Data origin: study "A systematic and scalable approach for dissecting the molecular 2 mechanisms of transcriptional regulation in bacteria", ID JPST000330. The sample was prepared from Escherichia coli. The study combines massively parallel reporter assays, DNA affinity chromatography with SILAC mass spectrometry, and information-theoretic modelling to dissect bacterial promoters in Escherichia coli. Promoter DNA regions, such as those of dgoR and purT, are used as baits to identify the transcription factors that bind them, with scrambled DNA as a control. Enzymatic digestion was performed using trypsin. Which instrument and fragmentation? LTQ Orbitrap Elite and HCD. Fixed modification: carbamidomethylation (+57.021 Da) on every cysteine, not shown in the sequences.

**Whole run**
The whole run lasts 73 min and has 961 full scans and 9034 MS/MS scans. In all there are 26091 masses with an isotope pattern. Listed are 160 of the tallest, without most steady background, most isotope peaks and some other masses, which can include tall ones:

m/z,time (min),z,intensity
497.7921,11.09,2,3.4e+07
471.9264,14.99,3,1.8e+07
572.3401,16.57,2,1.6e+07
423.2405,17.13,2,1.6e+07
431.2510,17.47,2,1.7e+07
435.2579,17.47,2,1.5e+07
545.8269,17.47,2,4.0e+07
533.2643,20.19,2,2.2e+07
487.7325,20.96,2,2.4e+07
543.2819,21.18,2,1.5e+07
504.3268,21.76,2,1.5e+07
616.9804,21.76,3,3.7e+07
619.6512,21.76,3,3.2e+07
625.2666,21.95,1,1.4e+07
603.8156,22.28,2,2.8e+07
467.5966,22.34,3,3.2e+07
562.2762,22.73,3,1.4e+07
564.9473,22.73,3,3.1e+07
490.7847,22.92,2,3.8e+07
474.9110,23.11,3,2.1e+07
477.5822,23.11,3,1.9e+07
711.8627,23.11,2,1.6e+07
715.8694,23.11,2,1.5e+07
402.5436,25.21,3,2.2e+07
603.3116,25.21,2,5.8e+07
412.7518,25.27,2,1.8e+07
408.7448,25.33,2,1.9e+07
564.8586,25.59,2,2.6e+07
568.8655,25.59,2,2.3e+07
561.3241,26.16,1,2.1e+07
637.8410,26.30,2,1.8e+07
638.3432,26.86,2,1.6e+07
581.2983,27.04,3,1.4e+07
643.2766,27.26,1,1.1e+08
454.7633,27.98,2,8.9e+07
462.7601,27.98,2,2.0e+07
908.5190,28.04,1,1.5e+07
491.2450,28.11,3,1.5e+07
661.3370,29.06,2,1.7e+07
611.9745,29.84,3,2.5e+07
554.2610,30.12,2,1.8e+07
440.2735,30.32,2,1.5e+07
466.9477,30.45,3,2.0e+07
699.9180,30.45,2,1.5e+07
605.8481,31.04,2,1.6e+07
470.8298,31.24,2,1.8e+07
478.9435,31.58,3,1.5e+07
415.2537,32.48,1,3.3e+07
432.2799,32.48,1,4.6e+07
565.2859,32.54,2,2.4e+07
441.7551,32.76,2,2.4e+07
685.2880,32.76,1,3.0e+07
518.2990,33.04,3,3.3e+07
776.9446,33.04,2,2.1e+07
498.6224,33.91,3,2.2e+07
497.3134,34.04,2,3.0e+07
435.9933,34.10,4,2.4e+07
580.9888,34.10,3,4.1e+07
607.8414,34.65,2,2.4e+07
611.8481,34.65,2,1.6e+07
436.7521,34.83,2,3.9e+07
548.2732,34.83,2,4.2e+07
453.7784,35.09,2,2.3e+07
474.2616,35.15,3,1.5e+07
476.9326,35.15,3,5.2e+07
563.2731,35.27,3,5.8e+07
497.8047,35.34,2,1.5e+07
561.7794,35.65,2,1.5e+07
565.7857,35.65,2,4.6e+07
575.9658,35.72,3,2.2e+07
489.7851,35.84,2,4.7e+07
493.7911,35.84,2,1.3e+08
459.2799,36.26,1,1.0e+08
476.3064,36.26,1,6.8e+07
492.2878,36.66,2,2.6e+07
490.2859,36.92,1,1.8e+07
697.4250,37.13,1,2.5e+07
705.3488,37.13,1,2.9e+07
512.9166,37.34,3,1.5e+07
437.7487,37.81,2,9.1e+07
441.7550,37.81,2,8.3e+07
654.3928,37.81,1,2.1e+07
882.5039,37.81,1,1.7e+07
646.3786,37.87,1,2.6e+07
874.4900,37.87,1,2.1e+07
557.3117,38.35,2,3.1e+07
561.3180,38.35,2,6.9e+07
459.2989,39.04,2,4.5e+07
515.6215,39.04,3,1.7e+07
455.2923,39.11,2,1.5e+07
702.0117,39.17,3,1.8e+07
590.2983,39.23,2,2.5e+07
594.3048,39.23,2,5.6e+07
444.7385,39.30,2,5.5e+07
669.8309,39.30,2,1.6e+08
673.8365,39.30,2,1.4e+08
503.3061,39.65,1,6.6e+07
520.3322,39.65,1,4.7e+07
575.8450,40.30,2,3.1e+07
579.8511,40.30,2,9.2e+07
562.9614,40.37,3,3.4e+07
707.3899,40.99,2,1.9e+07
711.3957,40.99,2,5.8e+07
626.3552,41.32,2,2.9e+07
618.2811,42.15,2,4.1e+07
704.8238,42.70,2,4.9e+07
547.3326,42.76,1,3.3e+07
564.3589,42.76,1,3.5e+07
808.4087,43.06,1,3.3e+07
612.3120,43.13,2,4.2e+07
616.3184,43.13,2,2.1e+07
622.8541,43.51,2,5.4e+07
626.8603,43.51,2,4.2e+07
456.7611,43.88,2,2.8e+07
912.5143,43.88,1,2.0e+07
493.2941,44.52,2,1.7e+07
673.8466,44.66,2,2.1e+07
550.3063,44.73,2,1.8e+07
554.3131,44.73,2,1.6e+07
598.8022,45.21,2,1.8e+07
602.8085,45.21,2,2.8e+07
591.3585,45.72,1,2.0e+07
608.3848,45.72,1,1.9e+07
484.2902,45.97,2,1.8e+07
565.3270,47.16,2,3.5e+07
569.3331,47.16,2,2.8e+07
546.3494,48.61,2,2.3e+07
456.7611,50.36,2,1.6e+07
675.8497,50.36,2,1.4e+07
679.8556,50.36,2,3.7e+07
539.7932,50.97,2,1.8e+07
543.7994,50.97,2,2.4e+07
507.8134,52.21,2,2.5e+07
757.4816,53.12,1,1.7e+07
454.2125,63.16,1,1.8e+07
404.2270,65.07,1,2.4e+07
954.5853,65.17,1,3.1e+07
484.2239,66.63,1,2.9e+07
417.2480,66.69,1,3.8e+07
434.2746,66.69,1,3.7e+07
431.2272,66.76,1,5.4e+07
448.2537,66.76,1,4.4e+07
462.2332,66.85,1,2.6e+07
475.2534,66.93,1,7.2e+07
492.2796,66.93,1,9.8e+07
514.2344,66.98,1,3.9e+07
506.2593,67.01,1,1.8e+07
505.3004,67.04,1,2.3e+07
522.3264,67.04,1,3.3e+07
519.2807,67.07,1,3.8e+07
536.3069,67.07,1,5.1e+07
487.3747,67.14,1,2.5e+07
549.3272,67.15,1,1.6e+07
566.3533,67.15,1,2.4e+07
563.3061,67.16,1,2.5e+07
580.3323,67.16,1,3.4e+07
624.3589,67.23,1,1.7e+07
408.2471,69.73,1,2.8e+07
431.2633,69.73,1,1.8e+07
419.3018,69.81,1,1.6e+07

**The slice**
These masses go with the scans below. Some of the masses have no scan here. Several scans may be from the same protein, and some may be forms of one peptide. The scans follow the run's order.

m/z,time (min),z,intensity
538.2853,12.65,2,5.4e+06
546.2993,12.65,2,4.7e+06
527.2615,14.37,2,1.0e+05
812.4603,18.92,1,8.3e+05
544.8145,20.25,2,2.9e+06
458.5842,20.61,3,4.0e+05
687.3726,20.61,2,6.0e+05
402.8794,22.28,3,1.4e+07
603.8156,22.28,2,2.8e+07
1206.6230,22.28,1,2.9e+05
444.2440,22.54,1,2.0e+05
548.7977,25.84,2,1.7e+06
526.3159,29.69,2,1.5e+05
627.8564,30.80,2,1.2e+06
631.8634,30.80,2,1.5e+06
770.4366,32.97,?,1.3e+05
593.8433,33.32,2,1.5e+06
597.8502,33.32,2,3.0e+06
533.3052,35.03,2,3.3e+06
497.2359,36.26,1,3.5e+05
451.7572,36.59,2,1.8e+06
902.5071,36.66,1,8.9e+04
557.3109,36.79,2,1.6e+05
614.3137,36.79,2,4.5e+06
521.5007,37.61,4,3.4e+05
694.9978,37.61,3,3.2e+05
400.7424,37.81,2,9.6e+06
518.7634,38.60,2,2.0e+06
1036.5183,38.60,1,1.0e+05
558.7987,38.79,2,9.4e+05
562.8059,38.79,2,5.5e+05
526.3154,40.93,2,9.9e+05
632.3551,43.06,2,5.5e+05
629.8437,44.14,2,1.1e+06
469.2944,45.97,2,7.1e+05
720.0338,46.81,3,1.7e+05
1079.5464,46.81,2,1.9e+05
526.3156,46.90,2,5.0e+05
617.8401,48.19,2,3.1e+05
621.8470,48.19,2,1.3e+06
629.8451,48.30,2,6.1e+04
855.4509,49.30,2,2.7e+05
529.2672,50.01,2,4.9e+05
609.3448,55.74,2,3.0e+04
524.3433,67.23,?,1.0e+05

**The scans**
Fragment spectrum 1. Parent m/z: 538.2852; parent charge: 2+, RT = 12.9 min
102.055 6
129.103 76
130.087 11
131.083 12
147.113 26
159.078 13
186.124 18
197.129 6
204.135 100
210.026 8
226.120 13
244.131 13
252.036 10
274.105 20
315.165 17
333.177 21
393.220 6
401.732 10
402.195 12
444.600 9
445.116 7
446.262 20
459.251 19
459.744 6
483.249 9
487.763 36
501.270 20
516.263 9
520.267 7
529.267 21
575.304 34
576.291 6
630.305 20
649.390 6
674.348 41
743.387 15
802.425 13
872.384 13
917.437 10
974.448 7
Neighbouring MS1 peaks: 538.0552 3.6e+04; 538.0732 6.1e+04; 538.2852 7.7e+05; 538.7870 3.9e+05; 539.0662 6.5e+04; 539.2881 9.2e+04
Proposed peptide: TGDKVELEGK
Estimated confidence: high, 99%
Also possible: none found
Protein: Integration host factor subunit beta (ihfB, P0A6Y3)
Peak labels:
- y2, 204.14
- y1-H2O, 129.10
- y9^2, 487.76
- y5, 575.30
- y1, 147.11
- y3, 333.18
- b5, 501.27
- b6, 630.31
- y4, 446.26
- b3, 274.11
- y8^2, 459.25
- y2-H2O, 186.12
- y3-H2O, 315.17
- b7, 743.39
- b2, 159.08
- internal DK, 244.13
- b4, 402.20
- a2, 131.08
- y1-NH3, 130.09
- y7^2, 401.73
- b5-H2O, 483.25
- y7-NH3^2, 393.22
- immonium E, 102.06

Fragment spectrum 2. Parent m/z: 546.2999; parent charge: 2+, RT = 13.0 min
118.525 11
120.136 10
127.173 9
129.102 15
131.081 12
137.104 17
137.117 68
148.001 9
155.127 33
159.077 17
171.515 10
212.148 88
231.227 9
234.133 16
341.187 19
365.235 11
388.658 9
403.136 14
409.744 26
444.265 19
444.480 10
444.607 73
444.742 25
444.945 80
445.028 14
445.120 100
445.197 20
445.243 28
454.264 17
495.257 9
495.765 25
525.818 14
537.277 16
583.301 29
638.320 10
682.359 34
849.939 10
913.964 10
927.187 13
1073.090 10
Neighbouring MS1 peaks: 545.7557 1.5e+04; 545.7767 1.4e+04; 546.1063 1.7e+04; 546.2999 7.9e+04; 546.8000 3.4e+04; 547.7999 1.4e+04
Relative to scan 1, this peptide measures about 16.03 Da heavier. The peaks in common include that scan's b2. Shifted by that mass, divided by the ion's charge: that scan's y7^2 to 409.74, y9^2 to 495.77.
Proposed peptide: TGDK[Label:13C(6)15N(2)]VELEGK[Label:13C(6)15N(2)]
Estimated confidence: high, 99%
Also possible: none found
Protein: Integration host factor subunit beta (ihfB, P0A6Y3)
Peak labels:
- y2, 212.15
- y1-H2O, 137.12
- y6, 682.36
- y1, 155.13
- y5, 583.30
- y7^2, 409.74
- y9^2, 495.77
- y3, 341.19
- b2, 159.08
- y4, 454.26
- p-H2O^2, 537.28
- a2, 131.08
- b6, 638.32

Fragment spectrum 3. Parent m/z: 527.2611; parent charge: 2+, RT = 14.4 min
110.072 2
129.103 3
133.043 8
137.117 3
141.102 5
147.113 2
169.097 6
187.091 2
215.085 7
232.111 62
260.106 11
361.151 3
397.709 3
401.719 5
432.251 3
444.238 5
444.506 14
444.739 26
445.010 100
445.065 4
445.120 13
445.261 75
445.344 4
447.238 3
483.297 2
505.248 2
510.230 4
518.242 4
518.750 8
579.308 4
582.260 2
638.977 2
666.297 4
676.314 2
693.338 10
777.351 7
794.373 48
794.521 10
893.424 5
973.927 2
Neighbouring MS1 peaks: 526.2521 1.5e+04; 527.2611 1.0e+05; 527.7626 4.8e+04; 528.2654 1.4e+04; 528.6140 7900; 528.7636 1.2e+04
Proposed peptide: CVTNFREK
Estimated confidence: high, 99%
Also possible: none found
Protein: UPF0227 protein YcfP (ycfP, P0A8E3)
Peak labels:
- a2, 232.11
- b2, 260.11
- y5, 693.34
- a1, 133.04
- p-NH3^2, 518.75
- p-H2O^2, 518.24
- y4, 579.31
- b3, 361.15
- y7^2, 447.24
- y1-H2O, 129.10
- y3, 432.25
- y6^2, 397.71
- y1, 147.11
- y5-NH3, 676.31

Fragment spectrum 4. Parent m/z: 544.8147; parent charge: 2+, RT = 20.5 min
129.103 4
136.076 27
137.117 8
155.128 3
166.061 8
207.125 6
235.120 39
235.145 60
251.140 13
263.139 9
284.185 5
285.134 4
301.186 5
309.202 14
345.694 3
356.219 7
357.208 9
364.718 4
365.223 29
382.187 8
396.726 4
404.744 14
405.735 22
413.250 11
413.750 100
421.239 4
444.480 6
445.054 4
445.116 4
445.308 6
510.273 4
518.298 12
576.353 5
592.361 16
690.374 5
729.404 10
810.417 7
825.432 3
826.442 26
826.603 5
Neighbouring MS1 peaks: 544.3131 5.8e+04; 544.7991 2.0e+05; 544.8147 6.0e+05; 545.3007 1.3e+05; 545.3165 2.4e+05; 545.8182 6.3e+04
Proposed peptide: YVPHFK[Label:13C(6)15N(2)]PGK[Label:13C(6)15N(2)]
Estimated confidence: high, 99%
Also possible: none found
Protein: Integration host factor subunit beta (ihfB, P0A6Y3)
Peak labels:
- y7^2, 413.75
- a2, 235.15
- internal PH, 235.12
- y6^2, 365.22
- immonium Y, 136.08
- y3, 309.20
- internal PHFK[Label:13C(6)15N(2)], 518.30
- b2, 263.14
- y1-H2O, 137.12
- internal PHF, 382.19
- y4, 445.31
- internal PH-CO, 207.13
- internal FK[Label:13C(6)15N(2)], 284.19
- internal HFK[Label:13C(6)15N(2)], 421.24
- internal HF, 285.13
- y1, 155.13

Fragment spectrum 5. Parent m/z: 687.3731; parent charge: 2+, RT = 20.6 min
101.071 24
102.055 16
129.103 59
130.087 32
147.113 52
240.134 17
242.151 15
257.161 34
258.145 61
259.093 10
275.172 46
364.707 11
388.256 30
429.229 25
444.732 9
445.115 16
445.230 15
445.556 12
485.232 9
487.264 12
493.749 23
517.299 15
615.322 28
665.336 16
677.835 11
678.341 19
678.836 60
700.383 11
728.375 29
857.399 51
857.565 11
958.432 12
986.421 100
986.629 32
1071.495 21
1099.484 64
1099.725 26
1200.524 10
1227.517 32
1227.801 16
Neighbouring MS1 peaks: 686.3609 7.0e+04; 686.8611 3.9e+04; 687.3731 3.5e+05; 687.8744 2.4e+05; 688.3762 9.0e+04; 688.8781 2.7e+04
Proposed peptide: TRTQQIEELQK
Estimated confidence: high, 98%
Also possible: none found
Protein: Isocitrate lyase (aceA, P0A9G6)
Peak labels:
- y2-NH3, 258.15
- y1-H2O, 129.10
- y1, 147.11
- y2, 275.17
- y2-H2O, 257.16
- y1-NH3, 130.09
- y3, 388.26
- b5, 615.32
- b7^2, 429.23
- immonium Q, 101.07
- b8^2, 493.75
- immonium E, 102.06
- y4, 517.30
- b4, 487.26
- b6^2, 364.71
- b8-NH3^2, 485.23

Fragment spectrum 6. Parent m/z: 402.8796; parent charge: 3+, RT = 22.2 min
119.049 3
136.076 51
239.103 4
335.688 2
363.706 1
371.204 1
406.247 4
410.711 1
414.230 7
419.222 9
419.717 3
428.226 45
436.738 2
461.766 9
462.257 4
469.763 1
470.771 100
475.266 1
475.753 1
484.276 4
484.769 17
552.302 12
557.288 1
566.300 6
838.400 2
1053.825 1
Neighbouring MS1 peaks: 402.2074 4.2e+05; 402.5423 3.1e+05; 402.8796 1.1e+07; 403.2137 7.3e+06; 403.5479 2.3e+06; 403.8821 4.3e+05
Proposed peptide: ELRDRANIYG
Estimated confidence: high, 99%
Also possible: none found
Protein: Integration host factor subunit beta (ihfB, P0A6Y3)
Peak labels:
- immonium Y, 136.08
- b7^2, 428.23
- b8^2, 484.77
- b7-H2O^2, 419.22
- b9^2, 566.30
- y2, 239.10
- b7-NH3^2, 419.72
- b5^2, 335.69
- b6^2, 371.20

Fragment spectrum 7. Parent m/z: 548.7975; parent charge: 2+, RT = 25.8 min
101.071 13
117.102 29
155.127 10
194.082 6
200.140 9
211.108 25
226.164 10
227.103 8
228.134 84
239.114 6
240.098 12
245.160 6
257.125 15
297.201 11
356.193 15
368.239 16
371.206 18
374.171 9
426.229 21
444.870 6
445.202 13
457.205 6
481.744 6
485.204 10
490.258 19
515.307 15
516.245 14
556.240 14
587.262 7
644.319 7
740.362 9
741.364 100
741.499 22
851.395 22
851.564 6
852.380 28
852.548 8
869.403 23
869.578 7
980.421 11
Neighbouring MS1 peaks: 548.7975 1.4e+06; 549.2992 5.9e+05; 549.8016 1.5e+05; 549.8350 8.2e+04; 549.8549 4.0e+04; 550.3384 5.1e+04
Proposed peptide: VQQPEFAAAK[Label:13C(6)15N(2)]
Estimated confidence: high, 99%
Also possible: none found
Protein: Isocitrate lyase (aceA, P0A9G6)
Peak labels:
- b2, 228.13
- b2-NH3, 211.11
- y8-H2O^2, 426.23
- y9-H2O^2, 490.26
- y7^2, 371.21
- y4, 368.24
- y5, 515.31
- b3, 356.19
- internal PEFAA, 516.25
- internal PEFA, 445.20
- immonium Q, 101.07
- y3, 297.20
- y1, 155.13
- y2, 226.16
- internal PEF, 374.17
- a2, 200.14

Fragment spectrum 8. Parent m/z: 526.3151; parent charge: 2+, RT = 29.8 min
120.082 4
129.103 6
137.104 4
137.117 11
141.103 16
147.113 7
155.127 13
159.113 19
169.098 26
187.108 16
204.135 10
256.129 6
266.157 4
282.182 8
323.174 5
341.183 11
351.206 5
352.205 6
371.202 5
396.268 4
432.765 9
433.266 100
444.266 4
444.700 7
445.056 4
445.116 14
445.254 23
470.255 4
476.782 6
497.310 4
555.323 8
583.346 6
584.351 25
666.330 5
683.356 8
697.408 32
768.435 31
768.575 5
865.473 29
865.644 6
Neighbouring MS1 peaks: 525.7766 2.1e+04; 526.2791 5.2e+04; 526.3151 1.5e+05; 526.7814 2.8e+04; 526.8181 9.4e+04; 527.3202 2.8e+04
Proposed peptide: VSPAISTLQK[Label:13C(6)15N(2)]
Estimated confidence: high, 99%
Also possible: none found
Protein: HTH-type transcriptional regulator PuuR (puuR, P0A9U6)
Peak labels:
- y8^2, 433.27
- b2-H2O, 169.10
- y5, 584.35
- a2, 159.11
- b2, 187.11
- y1, 155.13
- y1-H2O, 137.12
- internal PAI, 282.18
- y9^2, 476.78
- internal PAISTL, 583.35
- internal SPA, 256.13
- y3, 396.27
- internal PAIST, 470.26

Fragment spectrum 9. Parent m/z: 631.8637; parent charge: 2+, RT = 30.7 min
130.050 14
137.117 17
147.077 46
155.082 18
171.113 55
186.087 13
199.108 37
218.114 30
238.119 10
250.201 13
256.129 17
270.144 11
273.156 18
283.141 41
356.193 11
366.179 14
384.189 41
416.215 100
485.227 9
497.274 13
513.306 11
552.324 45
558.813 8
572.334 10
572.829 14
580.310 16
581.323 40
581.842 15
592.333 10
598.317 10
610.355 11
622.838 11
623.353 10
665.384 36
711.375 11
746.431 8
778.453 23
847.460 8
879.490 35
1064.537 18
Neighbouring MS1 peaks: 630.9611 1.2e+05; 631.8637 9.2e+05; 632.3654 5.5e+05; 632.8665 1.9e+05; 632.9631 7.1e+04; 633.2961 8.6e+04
Proposed peptide: TPGQTLLK[Label:13C(6)15N(2)]PTAQ
Estimated confidence: high, 99%
Also possible: none found
Protein: Spermidine N(1)-acetyltransferase (speG, P0A952)
Peak labels:
- y4, 416.22
- a2, 171.11
- y1, 147.08
- y5, 552.32
- b4, 384.19
- internal PGQ, 283.14
- b2, 199.11
- y2, 218.11
- internal PG, 155.08
- b3, 256.13
- b6-H2O, 580.31
- b4-H2O, 366.18
- y11-NH3^2, 572.83
- y1-NH3, 130.05
- internal PGQTL, 497.27
- internal GQ, 186.09
- internal LK[Label:13C(6)15N(2)], 250.20
- a4, 356.19
- internal PGQTLL, 610.36
- internal PTA, 270.14
- y11-H2O^2, 572.33
- p-NH3^2, 623.35
- b3-H2O, 238.12
- b6, 598.32
- b5, 485.23

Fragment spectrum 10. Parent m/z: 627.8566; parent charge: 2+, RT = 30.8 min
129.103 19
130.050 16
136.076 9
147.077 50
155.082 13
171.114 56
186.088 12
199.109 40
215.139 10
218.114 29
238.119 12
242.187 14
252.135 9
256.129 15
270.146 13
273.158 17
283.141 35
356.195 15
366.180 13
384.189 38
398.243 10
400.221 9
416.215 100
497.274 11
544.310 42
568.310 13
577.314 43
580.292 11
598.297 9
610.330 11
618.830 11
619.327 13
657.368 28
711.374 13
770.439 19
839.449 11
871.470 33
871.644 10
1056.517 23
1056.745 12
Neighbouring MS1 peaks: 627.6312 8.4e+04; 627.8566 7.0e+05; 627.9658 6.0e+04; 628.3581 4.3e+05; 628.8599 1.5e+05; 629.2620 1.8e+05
Against scan 9, this peptide measures about 8.01 Da lighter. Recurring here: scan 9's b2, b3, b4, y1, y2 and y4. Moved by the same mass: that scan's y5 to 544.31.
Proposed peptide: TPGQTLLKPTAQ
Estimated confidence: high, 99%
Also possible: none found
Protein: Spermidine N(1)-acetyltransferase (speG, P0A952)
Peak labels:
- y4, 416.22
- a2, 171.11
- y1, 147.08
- y5, 544.31
- b2, 199.11
- b4, 384.19
- internal PGQ, 283.14
- y2, 218.11
- y1-NH3, 130.05
- b3, 256.13
- a4, 356.20
- internal LK, 242.19
- internal PG, 155.08
- b4-H2O, 366.18
- internal PTA, 270.15
- b3-H2O, 238.12
- internal GQ, 186.09
- internal PGQTL, 497.27
- internal TL, 215.14
- internal KPTA, 398.24
- internal PTA-H2O, 252.14
- internal GQTL, 400.22

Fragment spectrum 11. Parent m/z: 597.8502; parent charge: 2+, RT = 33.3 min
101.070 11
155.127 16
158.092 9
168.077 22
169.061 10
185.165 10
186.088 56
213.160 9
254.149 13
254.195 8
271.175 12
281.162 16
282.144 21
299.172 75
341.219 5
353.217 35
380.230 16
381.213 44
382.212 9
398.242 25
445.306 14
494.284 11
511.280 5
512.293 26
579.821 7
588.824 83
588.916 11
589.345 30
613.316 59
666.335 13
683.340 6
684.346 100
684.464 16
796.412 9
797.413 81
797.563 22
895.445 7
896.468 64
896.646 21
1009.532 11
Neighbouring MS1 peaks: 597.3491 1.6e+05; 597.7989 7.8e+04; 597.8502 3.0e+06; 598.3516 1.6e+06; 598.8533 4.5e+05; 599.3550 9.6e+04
Proposed peptide: QGIVLATGGGSVK[Label:13C(6)15N(2)]
Estimated confidence: high, 99%
Also possible: none found
Protein: Shikimate kinase 1 (aroK, P0A6D9)
Peak labels:
- b3, 299.17
- b2, 186.09
- b4-NH3, 381.21
- p-NH3^2, 589.35
- y6, 512.29
- b4, 398.24
- b2-H2O, 168.08
- b3-NH3, 282.14
- b3-H2O, 281.16
- y1, 155.13
- b4-H2O, 380.23
- a3, 271.18
- a1, 101.07
- internal IV-CO, 185.17
- b2-NH3, 169.06
- internal IV, 213.16
- b4-NH3 iso1, 382.21
- a2, 158.09
- y2, 254.20

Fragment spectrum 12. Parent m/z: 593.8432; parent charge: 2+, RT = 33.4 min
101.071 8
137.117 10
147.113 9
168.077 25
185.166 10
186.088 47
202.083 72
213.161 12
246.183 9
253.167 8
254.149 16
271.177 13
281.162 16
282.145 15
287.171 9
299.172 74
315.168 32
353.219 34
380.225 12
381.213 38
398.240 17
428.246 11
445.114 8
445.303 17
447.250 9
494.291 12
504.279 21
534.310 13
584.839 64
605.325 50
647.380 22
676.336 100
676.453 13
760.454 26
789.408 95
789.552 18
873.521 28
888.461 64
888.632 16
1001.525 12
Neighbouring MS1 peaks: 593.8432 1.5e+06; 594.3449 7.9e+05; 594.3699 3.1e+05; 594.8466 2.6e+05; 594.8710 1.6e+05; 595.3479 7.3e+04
Against scan 11, the neutral mass is about 8.01 Da lighter. Recurring here: scan 11's b2, b3 and b4. Moved by the same mass: scan 11's y1 to 147.11, y2 to 246.18, y6 to 504.28.
Proposed peptide: QGIVLATGGGSVK
Estimated confidence: high, 99%
Also possible: none found
Protein: Shikimate kinase 1 (aroK, P0A6D9)
Peak labels:
- b3, 299.17
- internal GGS, 202.08
- p-H2O^2, 584.84
- y7, 605.33
- b2, 186.09
- b4-NH3, 381.21
- b2-H2O, 168.08
- y6, 504.28
- b4, 398.24
- b3-H2O, 281.16
- b3-NH3, 282.15
- a3, 271.18
- b4-H2O, 380.23
- internal IV, 213.16
- internal IV-CO, 185.17
- y1, 147.11
- y2, 246.18
- a1, 101.07

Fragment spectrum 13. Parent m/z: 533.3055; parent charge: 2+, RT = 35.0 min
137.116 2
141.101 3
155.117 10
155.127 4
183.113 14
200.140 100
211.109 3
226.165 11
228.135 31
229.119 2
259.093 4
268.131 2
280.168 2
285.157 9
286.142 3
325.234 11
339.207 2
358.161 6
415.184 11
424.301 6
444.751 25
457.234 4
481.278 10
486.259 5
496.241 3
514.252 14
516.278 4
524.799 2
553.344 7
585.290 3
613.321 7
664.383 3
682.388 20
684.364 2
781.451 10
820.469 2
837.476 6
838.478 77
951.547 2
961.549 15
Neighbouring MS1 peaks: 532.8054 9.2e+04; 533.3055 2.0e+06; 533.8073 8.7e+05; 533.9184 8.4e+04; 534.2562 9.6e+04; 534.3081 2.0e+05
Proposed peptide: NLGVEEVVAK[Label:13C(6)15N(2)]
Estimated confidence: high, 99%
Also possible: none found
Protein: Putative monooxygenase YdhR (ydhR, P0ACX3)
Peak labels:
- a2, 200.14
- y8, 838.48
- b2, 228.14
- y6, 682.39
- y3, 325.23
- internal GVEE, 415.18
- y2, 226.17
- y7, 781.45
- b3, 285.16
- y5, 553.34
- internal VEE, 358.16
- y4, 424.30
- internal EE, 259.09
- y1, 155.13
- internal VEEV, 457.23
- b5-NH3, 496.24
- y6-H2O, 664.38
- internal GVE, 286.14
- b2-NH3, 211.11
- internal VE, 229.12
- y1-H2O, 137.12
- y8-H2O, 820.47
- b3-NH3, 268.13

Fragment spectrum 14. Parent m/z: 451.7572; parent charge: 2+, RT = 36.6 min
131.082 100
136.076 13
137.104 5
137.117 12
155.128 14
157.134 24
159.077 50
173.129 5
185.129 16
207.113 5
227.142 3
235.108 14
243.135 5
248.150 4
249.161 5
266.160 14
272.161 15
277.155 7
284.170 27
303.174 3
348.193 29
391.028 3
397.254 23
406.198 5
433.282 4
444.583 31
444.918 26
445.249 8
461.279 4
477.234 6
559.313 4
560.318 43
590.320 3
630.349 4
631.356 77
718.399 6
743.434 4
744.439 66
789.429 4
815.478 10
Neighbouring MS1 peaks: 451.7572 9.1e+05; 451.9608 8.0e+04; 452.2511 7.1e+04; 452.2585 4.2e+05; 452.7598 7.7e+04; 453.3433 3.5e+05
Proposed peptide: SALAYLEK[Label:13C(6)15N(2)]
Estimated confidence: high, 99%
Also possible: none found
Protein: Putative monooxygenase YdhR (ydhR, P0ACX3)
Peak labels:
- a2, 131.08
- y5, 631.36
- y6, 744.44
- b2, 159.08
- y4, 560.32
- internal LAY, 348.19
- y2, 284.17
- internal AL-CO, 157.13
- y3, 397.25
- internal AL, 185.13
- b3, 272.16
- y1, 155.13
- y2-H2O, 266.16
- internal AY, 235.11
- immonium Y, 136.08
- y1-H2O, 137.12
- y7, 815.48
- internal YL, 277.16
- internal AYLE, 477.23
- internal YL-CO, 249.16
- internal LE, 243.14
- internal YLE, 406.20
- internal AY-CO, 207.11
- internal LAYL, 461.28

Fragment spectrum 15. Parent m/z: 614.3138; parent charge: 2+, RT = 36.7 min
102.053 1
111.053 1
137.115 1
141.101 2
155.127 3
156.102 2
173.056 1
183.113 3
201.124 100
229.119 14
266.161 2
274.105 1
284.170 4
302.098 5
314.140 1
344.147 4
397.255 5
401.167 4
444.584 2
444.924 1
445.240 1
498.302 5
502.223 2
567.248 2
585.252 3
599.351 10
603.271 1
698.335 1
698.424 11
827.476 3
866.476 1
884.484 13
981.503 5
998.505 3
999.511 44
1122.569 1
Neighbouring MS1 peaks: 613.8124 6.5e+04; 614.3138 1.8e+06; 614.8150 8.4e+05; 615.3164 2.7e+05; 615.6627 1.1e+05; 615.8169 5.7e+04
Proposed peptide: DIDGEVTTLEK[Label:13C(6)15N(2)]
Estimated confidence: high, 99%
Also possible: none found
Protein: Thioredoxin/glutathione peroxidase BtuE (btuE, P06610)
Peak labels:
- a2, 201.12
- y9, 999.51
- b2, 229.12
- y8, 884.48
- y6, 698.42
- y5, 599.35
- y4, 498.30
- internal DGE, 302.10
- y9-H2O, 981.50
- y3, 397.26
- b4, 401.17
- y2, 284.17
- b3, 344.15
- y1, 155.13
- y2-H2O, 266.16
- internal DG, 173.06
- y8-H2O, 866.48
- y1-H2O, 137.12
- immonium E, 102.05

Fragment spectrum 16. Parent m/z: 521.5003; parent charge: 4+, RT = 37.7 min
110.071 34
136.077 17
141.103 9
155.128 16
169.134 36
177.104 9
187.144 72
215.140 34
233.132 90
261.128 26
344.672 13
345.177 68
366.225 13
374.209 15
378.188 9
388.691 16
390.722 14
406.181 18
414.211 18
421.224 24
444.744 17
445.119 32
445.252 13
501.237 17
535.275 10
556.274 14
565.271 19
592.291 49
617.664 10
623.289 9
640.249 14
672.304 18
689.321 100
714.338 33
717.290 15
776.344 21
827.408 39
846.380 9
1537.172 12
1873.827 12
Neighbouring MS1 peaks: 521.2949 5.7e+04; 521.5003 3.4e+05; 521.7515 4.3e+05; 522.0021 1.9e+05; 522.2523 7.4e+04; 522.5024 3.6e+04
Proposed peptide: M[Oxidation]IIYLHGFDSNSPGNHEK[Label:13C(6)15N(2)]
Estimated confidence: high, 99%
Also possible: none found
Protein: UPF0227 protein YcfP (ycfP, P0A8E3)
Peak labels:
- y6, 689.32
- a2, 233.13
- y6^2, 345.18
- y5, 592.29
- immonium H, 110.07
- b2, 261.13
- y3, 421.22
- internal YLH, 414.21
- internal PGNH, 406.18
- y6-NH3, 672.30
- immonium Y, 136.08
- y1, 155.13
- y7^2, 388.69
- y13^2, 717.29
- b3, 374.21
- y4, 535.28
- y15-H2O^2, 846.38

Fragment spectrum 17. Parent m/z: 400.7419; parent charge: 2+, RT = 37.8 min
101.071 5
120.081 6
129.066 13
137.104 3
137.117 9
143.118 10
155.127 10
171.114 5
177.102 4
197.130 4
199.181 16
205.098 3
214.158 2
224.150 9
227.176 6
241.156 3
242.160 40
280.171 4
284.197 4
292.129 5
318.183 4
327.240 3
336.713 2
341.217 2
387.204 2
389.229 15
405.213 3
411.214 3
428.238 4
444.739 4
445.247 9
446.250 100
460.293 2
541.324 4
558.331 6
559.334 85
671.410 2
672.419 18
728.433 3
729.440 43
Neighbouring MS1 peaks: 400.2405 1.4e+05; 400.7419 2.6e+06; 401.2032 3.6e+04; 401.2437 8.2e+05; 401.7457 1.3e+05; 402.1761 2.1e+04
Proposed peptide: AGLIGFSK[Label:13C(6)15N(2)]
Estimated confidence: high, 99%
Also possible: none found
Protein: 3-oxoacyl-[acyl-carrier-protein] reductase FabG (fabG, P0AEK2)
Peak labels:
- y4, 446.25
- y7, 729.44
- y2, 242.16
- y6, 672.42
- internal LI-CO, 199.18
- y3, 389.23
- b2, 129.07
- y1, 155.13
- internal GL-CO, 143.12
- y2-H2O, 224.15
- y1-H2O, 137.12
- immonium F, 120.08
- internal LI, 227.18
- a2, 101.07
- internal GFS, 292.13
- internal GL, 171.11
- y5^2, 280.17
- internal GF-CO, 177.10
- internal GLI, 284.20
- y4-H2O, 428.24
- internal IGF, 318.18
- internal GF, 205.10
- internal IGFS, 405.21
- internal GLIG, 341.22
- y6^2, 336.71
- a3, 214.16

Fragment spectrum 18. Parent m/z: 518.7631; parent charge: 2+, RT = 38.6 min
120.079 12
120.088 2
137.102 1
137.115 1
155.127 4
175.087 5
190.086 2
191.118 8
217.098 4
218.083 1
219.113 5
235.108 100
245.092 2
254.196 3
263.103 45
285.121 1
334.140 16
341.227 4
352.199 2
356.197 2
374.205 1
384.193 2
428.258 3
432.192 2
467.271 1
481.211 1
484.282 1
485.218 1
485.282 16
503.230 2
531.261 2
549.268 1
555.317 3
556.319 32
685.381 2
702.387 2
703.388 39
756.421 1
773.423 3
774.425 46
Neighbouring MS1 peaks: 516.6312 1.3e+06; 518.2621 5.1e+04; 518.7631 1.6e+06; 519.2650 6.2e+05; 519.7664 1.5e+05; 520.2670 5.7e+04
Proposed peptide: DFAFAGSSVK[Label:13C(6)15N(2)]
Estimated confidence: high, 99%
Also possible: none found
Protein: Lysine/arginine/ornithine-binding periplasmic protein (argT, P09551)
Peak labels:
- a2, 235.11
- y8, 774.43
- b2, 263.10
- y7, 703.39
- y6, 556.32
- b3, 334.14
- y5, 485.28
- immonium F, 120.08
- internal FA-CO, 191.12
- internal FA, 219.11
- y3, 341.23
- y1, 155.13
- y4, 428.26
- y2, 254.20
- b2-H2O, 245.09
- y7^2, 352.20
- y7-H2O, 685.38
- y8-H2O, 756.42
- y1-H2O, 137.12
- y5-H2O, 467.27
- b4, 481.21

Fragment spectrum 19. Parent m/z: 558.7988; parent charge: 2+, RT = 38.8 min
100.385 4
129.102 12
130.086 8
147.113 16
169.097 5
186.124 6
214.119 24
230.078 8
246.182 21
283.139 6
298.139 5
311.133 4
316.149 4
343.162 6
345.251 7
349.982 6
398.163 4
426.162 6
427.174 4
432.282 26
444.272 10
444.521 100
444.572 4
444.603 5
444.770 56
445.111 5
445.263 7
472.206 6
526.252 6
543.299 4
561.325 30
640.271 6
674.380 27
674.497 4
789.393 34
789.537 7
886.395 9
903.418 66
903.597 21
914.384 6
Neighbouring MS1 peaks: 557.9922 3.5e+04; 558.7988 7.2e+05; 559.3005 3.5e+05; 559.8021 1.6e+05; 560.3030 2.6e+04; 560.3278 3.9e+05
Proposed peptide: GGVNDLESVVK
Estimated confidence: high, 99%
Also possible: none found
Protein: Cell division protein FtsA (ftsA, P0ABH2)
Peak labels:
- y5, 561.33
- y4, 432.28
- b3, 214.12
- y2, 246.18
- y1, 147.11
- y1-H2O, 129.10
- y1-NH3, 130.09
- y3, 345.25
- internal NDL, 343.16
- b5-NH3, 426.16
- a3, 186.12
- internal NDLE, 472.21
- internal ESV-H2O, 298.14
- b4-NH3, 311.13
- internal ESV, 316.15

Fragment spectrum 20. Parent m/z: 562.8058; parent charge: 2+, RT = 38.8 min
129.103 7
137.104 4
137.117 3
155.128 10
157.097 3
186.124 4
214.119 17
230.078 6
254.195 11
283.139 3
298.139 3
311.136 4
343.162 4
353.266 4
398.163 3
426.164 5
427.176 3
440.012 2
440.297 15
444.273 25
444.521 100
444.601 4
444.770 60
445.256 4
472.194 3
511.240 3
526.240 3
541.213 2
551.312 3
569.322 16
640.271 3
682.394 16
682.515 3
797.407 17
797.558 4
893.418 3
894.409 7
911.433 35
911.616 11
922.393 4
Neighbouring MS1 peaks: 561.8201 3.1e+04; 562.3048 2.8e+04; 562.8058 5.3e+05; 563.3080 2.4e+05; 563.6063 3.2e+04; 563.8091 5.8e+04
Against scan 19, this peptide measures about 8.01 Da heavier. The peaks in common include that scan's b3. Moved by the same mass: scan 19's y1 to 155.13, y2 to 254.20, y3 to 353.27, y4 to 440.30.
Proposed peptide: GGVNDLESVVK[Label:13C(6)15N(2)]
Estimated confidence: high, 99%
Also possible: none found
Protein: Cell division protein FtsA (ftsA, P0ABH2)
Peak labels:
- b3, 214.12
- y4, 440.30
- y2, 254.20
- y1, 155.13
- b5-NH3, 426.16
- a3, 186.12
- internal NDL, 343.16
- y3, 353.27
- b4-NH3, 311.14
- y1-H2O, 137.12

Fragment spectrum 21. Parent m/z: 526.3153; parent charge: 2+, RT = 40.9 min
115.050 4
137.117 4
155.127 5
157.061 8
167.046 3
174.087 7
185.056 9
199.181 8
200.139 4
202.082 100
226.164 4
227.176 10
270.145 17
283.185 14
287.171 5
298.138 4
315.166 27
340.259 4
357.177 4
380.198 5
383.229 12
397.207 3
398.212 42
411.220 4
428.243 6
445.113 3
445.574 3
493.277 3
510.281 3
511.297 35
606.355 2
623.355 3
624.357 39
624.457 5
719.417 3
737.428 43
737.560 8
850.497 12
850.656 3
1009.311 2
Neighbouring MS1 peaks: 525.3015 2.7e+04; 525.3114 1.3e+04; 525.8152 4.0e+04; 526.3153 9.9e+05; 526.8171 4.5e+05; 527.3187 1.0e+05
Proposed peptide: LNSLLDGALK[Label:13C(6)15N(2)]
Estimated confidence: fairly high, 85%
Also possible: none found
Protein: Uncharacterized protein YggE (yggE, P0ADS7)
Peak labels:
- y5, 511.30
- b3, 315.17
- internal NSLL, 428.24
- a3, 287.17
- y1, 155.13
- b3-NH3, 298.14
- y1-H2O, 137.12
- a2, 200.14
- b4-NH3, 411.22
- internal LDGA, 357.18

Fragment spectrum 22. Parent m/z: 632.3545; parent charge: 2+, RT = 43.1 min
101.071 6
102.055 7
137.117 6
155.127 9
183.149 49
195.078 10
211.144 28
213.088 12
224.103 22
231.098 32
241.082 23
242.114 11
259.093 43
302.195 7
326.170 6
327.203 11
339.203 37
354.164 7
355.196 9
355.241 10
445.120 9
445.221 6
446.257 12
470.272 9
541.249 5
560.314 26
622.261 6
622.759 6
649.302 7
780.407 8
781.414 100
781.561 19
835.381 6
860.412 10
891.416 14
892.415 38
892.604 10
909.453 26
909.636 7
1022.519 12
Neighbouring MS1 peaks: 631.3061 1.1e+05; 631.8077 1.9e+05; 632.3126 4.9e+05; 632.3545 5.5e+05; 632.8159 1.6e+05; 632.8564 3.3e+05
Proposed peptide: GSPIQPTLDSLK[Label:13C(6)15N(2)]
Estimated confidence: high, 99%
Also possible: none found
Protein: Lysine/arginine/ornithine-binding periplasmic protein (argT, P09551)
Peak labels:
- b9-NH3, 892.42
- internal PIQ, 339.20
- y10^2, 560.31
- b9, 909.45
- b3-H2O, 224.10
- y8-H2O^2, 446.26
- a4, 327.20
- b3, 242.11
- y3, 355.24
- y1, 155.13
- b4, 355.20
- y4, 470.27
- immonium Q, 101.07
- y1-H2O, 137.12

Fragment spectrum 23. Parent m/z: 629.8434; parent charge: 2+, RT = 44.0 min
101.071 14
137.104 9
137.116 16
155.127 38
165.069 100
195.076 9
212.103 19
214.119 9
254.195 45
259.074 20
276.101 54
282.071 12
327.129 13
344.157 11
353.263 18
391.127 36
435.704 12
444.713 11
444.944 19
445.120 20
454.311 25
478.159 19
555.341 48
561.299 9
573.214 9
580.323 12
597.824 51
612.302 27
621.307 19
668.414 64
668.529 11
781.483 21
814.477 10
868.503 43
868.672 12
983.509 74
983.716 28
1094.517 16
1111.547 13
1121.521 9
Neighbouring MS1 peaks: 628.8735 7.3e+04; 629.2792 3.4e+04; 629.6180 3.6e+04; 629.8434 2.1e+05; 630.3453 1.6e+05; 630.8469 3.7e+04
Proposed peptide: M[Oxidation]QDSILTTVVK[Label:13C(6)15N(2)]
Estimated confidence: high, 99%
Also possible: none found
Protein: Thioredoxin/glutathione peroxidase BtuE (btuE, P06610)
Peak labels:
- b2, 276.10
- y2, 254.20
- y1, 155.13
- b3, 391.13
- y4, 454.31
- b2-NH3, 259.07
- b2-CH4SO, 212.10
- b4, 478.16
- y3, 353.26
- y1-H2O, 137.12
- immonium Q, 101.07
- b3-CH4SO, 327.13

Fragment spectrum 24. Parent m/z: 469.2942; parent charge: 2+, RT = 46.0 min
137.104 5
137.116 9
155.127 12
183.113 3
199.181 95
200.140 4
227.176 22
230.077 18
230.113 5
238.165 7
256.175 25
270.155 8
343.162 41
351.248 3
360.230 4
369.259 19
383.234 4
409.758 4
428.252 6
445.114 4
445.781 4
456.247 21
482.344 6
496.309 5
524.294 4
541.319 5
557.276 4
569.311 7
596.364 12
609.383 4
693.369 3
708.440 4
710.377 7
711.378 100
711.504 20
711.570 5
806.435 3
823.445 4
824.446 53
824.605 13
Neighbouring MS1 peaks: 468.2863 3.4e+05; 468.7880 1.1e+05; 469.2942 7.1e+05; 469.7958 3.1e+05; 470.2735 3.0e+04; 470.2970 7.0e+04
Proposed peptide: LLDNLLTK[Label:13C(6)15N(2)]
Estimated confidence: high, 99%
Also possible: none found
Protein: ATP-dependent zinc metalloprotease FtsH (ftsH, Q8X9L0)
Peak labels:
- a2, 199.18
- internal LDN, 343.16
- y2, 256.18
- b2, 227.18
- b4, 456.25
- y3, 369.26
- y1, 155.13
- y1-H2O, 137.12
- y2-H2O, 238.17
- a4, 428.25
- y4, 482.34
- y3-H2O, 351.25

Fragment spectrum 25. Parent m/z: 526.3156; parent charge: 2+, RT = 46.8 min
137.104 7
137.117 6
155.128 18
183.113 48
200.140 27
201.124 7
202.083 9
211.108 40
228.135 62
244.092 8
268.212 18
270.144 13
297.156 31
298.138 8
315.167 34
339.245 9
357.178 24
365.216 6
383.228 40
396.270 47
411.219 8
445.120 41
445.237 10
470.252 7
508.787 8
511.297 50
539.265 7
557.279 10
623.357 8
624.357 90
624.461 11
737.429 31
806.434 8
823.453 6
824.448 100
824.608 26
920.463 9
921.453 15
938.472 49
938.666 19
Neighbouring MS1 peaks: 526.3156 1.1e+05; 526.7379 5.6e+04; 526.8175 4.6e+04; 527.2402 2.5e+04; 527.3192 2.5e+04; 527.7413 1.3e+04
Same precursor as scan 21, but 6 min later. Recurring here: scan 21's b3, y1 and y5.
Proposed peptide: LNSLLDGALK[Label:13C(6)15N(2)]
Estimated confidence: high, 99%
Also possible: none found
Protein: Uncharacterized protein YggE (yggE, P0ADS7)
Peak labels:
- b2, 228.14
- y5, 511.30
- internal SL-H2O, 183.11
- y4, 396.27
- b2-NH3, 211.11
- b3, 315.17
- b3-H2O, 297.16
- a2, 200.14
- internal LDGA, 357.18
- y1, 155.13
- y2, 268.21
- y3, 339.25
- internal NS, 202.08
- b3-NH3, 298.14
- internal DGA, 244.09
- internal SL, 201.12
- y1-H2O, 137.12

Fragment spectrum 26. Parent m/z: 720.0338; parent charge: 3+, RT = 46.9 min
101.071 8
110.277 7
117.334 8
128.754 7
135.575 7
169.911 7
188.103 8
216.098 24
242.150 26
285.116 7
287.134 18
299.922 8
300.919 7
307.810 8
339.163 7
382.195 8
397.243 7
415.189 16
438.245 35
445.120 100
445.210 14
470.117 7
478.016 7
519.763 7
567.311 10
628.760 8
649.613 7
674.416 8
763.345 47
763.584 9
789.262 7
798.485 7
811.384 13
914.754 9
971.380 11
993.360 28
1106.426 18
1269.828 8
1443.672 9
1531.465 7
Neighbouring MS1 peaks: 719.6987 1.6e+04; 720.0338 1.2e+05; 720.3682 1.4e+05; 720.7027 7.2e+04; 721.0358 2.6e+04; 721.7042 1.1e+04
Proposed peptide: TNAQPISVIQIDDPNNPGEK[Label:13C(6)15N(2)]
Estimated confidence: fairly high, 85%
Also possible: none found
Protein: Uncharacterized protein YebY (yebY, P64506)
Peak labels:
- y4, 438.25
- b2, 216.10
- b3, 287.13
- b4, 415.19
- y7^2, 382.20
- immonium Q, 101.07
- a2, 188.10

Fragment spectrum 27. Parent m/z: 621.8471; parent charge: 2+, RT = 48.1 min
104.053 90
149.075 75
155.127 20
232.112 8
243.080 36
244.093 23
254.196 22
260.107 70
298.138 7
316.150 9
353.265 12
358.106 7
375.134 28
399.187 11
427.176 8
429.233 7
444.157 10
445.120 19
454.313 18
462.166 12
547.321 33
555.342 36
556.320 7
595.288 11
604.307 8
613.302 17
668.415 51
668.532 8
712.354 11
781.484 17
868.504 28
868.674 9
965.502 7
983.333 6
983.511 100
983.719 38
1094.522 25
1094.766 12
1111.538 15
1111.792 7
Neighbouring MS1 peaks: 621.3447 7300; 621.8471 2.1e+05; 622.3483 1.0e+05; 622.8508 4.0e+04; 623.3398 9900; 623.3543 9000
Compared with scan 23, this peptide measures about 15.99 Da lighter. The peaks in common include scan 23's y1, y2, y3 and y4. Moved by the same mass: scan 23's b2 to 260.11, b3 to 375.13, b4 to 462.17.
Proposed peptide: MQDSILTTVVK[Label:13C(6)15N(2)]
Estimated confidence: high, 99%
Also possible: none found
Protein: Thioredoxin/glutathione peroxidase BtuE (btuE, P06610)
Peak labels:
- immonium M, 104.05
- b2, 260.11
- b2-NH3, 243.08
- y10-H2O^2, 547.32
- b3, 375.13
- internal QD, 244.09
- y2, 254.20
- y1, 155.13
- y4, 454.31
- b4, 462.17
- y3, 353.27
- b4-H2O, 444.16
- internal DSI, 316.15
- a2, 232.11
- internal DSI-H2O, 298.14
- internal DSIL, 429.23
- b3-NH3, 358.11

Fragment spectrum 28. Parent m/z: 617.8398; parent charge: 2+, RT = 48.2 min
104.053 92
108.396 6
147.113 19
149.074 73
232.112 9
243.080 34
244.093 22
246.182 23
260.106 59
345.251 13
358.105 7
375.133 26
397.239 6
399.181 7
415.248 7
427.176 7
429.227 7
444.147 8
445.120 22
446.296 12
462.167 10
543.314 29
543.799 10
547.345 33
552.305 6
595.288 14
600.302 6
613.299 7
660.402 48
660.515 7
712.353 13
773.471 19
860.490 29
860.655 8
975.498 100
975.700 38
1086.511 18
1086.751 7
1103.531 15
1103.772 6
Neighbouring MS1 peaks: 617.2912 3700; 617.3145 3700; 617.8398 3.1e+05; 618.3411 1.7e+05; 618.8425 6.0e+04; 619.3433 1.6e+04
Compared with scan 27, the neutral mass is about 8.01 Da lighter. Shared peaks include scan 27's b2, b3 and b4. Moved by the same mass: that scan's y1 to 147.11, y2 to 246.18, y3 to 345.25, y4 to 446.30.
Proposed peptide: MQDSILTTVVK
Estimated confidence: high, 99%
Also possible: none found
Protein: Thioredoxin/glutathione peroxidase BtuE (btuE, P06610)
Peak labels:
- immonium M, 104.05
- b2, 260.11
- b2-NH3, 243.08
- y5, 547.35
- y10-H2O^2, 543.31
- b3, 375.13
- y2, 246.18
- internal QD, 244.09
- y1, 147.11
- y3, 345.25
- y4, 446.30
- b4, 462.17
- a2, 232.11
- internal SILT, 415.25
- b3-NH3, 358.11

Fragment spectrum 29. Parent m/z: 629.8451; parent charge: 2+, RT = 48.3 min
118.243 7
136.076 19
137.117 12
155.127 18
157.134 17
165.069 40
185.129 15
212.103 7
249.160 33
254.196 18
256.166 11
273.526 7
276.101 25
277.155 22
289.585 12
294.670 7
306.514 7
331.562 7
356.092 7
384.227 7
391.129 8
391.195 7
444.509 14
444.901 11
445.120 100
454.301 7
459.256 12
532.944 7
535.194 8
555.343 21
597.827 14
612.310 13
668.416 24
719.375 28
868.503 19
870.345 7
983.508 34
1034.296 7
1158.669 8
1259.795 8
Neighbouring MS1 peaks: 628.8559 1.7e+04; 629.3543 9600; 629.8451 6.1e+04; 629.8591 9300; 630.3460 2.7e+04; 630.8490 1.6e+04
Same precursor as scan 23, but 4 min later. The peaks in common include that scan's b2, b3, y1 and y2.
Proposed peptide: M[Oxidation]QDSILTTVVK[Label:13C(6)15N(2)]
Estimated confidence: fairly high, 90%
Also possible: none found
Protein: Thioredoxin/glutathione peroxidase BtuE (btuE, P06610)
Peak labels:
- b2, 276.10
- y1, 155.13
- y2, 254.20
- y1-H2O, 137.12
- b3, 391.13
- b2-CH4SO, 212.10

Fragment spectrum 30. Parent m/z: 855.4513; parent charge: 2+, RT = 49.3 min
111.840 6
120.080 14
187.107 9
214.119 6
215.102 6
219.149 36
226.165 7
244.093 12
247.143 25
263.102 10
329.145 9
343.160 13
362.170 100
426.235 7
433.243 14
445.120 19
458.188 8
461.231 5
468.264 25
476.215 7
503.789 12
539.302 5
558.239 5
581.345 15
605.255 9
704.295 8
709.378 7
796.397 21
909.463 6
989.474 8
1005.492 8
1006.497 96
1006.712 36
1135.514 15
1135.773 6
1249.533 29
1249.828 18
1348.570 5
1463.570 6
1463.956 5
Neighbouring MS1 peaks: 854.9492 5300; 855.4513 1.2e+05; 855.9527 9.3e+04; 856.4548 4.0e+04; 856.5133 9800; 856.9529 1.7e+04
Proposed peptide: VFDVNEPLSQINQAK[Label:13C(6)15N(2)]
Estimated confidence: high, 99%
Also possible: none found
Protein: Putative monooxygenase YdhR (ydhR, P0ACX3)
Peak labels:
- b3, 362.17
- a2, 219.15
- b2, 247.14
- y4, 468.26
- y5, 581.35
- immonium F, 120.08
- a4, 433.24
- internal VNE, 343.16
- y9^2, 503.79
- internal DVN, 329.15
- internal DVNE, 458.19
- y2, 226.17
- internal PLSQ, 426.24
- internal FDVN, 476.22
- b4, 461.23

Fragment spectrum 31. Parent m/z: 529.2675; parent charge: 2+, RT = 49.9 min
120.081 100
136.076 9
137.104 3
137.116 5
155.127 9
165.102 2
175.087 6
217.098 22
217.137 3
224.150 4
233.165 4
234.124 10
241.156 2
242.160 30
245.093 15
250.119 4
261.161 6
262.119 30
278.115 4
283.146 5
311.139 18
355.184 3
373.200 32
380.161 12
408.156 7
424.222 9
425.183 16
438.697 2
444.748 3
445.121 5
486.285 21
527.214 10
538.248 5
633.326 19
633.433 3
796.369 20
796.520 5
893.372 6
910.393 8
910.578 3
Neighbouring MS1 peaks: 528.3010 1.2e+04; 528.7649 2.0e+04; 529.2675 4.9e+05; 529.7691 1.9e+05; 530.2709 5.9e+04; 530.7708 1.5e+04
Proposed peptide: FNYFIMSK[Label:13C(6)15N(2)]
Estimated confidence: high, 99%
Also possible: none found
Protein: Phosphoribosylaminoimidazole-succinocarboxamide synthase (purC, P0A7D9)
Peak labels:
- immonium F, 120.08
- y3, 373.20
- b2, 262.12
- y2, 242.16
- y4, 486.29
- internal YF, 311.14
- b3, 425.18
- b2-NH3, 245.09
- a2, 234.12
- immonium Y, 136.08
- y1, 155.13
- internal YFI, 424.22
- b3-NH3, 408.16
- internal FI, 261.16
- y1-H2O, 137.12
- internal YF-CO, 283.15
- y2-H2O, 224.15
- internal NY, 278.12
- internal FI-CO, 233.17
- internal NY-CO, 250.12
- y3-H2O, 355.18

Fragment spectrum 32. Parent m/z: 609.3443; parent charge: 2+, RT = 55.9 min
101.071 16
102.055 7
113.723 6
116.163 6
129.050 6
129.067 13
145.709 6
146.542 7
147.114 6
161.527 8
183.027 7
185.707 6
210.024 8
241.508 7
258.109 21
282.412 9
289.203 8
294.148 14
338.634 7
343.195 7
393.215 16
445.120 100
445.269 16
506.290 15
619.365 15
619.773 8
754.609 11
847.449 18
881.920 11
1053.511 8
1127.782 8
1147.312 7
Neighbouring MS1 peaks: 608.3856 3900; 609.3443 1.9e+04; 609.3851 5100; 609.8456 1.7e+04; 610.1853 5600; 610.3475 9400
Proposed peptide: GAELDLLIVM[Oxidation]K
Estimated confidence: high, 99%
Also possible: none found
Protein: Glycine cleavage system transcriptional repressor (gcvR, P0A9I3)
Peak labels:
- b3, 258.11
- a2, 101.07
- y3, 393.22
- y5, 619.37
- y4, 506.29
- y2, 294.15
- b2, 129.07
- immonium E, 102.06
- y1, 147.11

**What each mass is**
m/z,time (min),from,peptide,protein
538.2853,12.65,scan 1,TGDKVELEGK,ihfB
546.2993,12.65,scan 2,TGDK[Label:13C(6)15N(2)]VELEGK[Label:13C(6)15N(2)],ihfB
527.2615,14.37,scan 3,CVTNFREK,ycfP
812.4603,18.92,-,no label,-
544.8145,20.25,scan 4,YVPHFK[Label:13C(6)15N(2)]PGK[Label:13C(6)15N(2)],ihfB
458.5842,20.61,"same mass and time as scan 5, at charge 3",TRTQQIEELQK,aceA
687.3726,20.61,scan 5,TRTQQIEELQK,aceA
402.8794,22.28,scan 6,ELRDRANIYG,ihfB
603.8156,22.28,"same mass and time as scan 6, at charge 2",ELRDRANIYG,ihfB
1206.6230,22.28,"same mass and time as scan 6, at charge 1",ELRDRANIYG,ihfB
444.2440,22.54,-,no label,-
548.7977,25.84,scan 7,VQQPEFAAAK[Label:13C(6)15N(2)],aceA
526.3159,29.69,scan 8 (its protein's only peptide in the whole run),VSPAISTLQK[Label:13C(6)15N(2)],puuR (rests on one peptide)
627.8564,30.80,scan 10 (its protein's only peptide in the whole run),TPGQTLLKPTAQ,speG (rests on one peptide)
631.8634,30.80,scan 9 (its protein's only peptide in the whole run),TPGQTLLK[Label:13C(6)15N(2)]PTAQ,speG (rests on one peptide)
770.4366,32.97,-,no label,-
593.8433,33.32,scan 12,QGIVLATGGGSVK,aroK
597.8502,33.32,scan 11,QGIVLATGGGSVK[Label:13C(6)15N(2)],aroK
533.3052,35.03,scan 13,NLGVEEVVAK[Label:13C(6)15N(2)],ydhR
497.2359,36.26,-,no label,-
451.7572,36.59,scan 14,SALAYLEK[Label:13C(6)15N(2)],ydhR
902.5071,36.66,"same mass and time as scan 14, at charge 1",SALAYLEK[Label:13C(6)15N(2)],ydhR
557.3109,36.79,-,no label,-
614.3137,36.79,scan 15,DIDGEVTTLEK[Label:13C(6)15N(2)],btuE
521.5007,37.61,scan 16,M[Oxidation]IIYLHGFDSNSPGNHEK[Label:13C(6)15N(2)],ycfP
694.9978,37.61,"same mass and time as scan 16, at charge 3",M[Oxidation]IIYLHGFDSNSPGNHEK[Label:13C(6)15N(2)],ycfP
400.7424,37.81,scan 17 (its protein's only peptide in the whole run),AGLIGFSK[Label:13C(6)15N(2)],fabG (rests on one peptide)
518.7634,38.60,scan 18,DFAFAGSSVK[Label:13C(6)15N(2)],argT
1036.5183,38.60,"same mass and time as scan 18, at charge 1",DFAFAGSSVK[Label:13C(6)15N(2)],argT
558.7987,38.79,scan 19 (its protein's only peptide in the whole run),GGVNDLESVVK,ftsA (rests on one peptide)
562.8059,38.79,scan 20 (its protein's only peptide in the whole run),GGVNDLESVVK[Label:13C(6)15N(2)],ftsA (rests on one peptide)
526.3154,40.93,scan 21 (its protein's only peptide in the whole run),LNSLLDGALK[Label:13C(6)15N(2)],yggE (rests on one peptide)
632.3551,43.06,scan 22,GSPIQPTLDSLK[Label:13C(6)15N(2)],argT
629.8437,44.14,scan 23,M[Oxidation]QDSILTTVVK[Label:13C(6)15N(2)],btuE
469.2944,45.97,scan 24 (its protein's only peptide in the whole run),LLDNLLTK[Label:13C(6)15N(2)],ftsH (rests on one peptide)
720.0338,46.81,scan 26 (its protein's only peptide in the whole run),TNAQPISVIQIDDPNNPGEK[Label:13C(6)15N(2)],yebY (rests on one peptide)
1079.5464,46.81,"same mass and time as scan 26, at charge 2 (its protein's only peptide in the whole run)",TNAQPISVIQIDDPNNPGEK[Label:13C(6)15N(2)],yebY (rests on one peptide)
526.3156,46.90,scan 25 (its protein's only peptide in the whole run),LNSLLDGALK[Label:13C(6)15N(2)],yggE (rests on one peptide)
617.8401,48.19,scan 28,MQDSILTTVVK,btuE
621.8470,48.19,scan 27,MQDSILTTVVK[Label:13C(6)15N(2)],btuE
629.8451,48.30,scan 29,M[Oxidation]QDSILTTVVK[Label:13C(6)15N(2)],btuE
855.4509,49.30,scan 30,VFDVNEPLSQINQAK[Label:13C(6)15N(2)],ydhR
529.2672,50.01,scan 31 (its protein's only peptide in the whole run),FNYFIMSK[Label:13C(6)15N(2)],purC (rests on one peptide)
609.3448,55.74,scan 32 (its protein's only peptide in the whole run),GAELDLLIVM[Oxidation]K,gcvR (rests on one peptide)
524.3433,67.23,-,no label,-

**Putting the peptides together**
- Scans 1, 2, 4 and 6: 3 peptides of Integration host factor subunit beta (ihfB, P0A6Y3). These scans cover residues 66-94 of its 94 residues.
- Scans 3 and 16: 2 peptides of UPF0227 protein YcfP (ycfP, P0A8E3). These scans cover residues 1-18 and 115-122 of its 180 residues.
- Scans 5 and 7: 2 peptides of Isocitrate lyase (aceA, P0A9G6). These scans cover residues 3-13 and 382-391 of its 434 residues.
- Scans 13, 14 and 30: 3 peptides of Putative monooxygenase YdhR (ydhR, P0ACX3). These scans cover residues 61-68 and 75-99 of its 101 residues.
- Scans 15, 23, 27, 28 and 29: 2 peptides of Thioredoxin/glutathione peroxidase BtuE (btuE, P06610). These scans cover residues 1-22 of its 183 residues.
- Scans 18 and 22: 2 peptides of Lysine/arginine/ornithine-binding periplasmic protein (argT, P09551). These scans cover residues 121-132 and 199-208 of its 260 residues.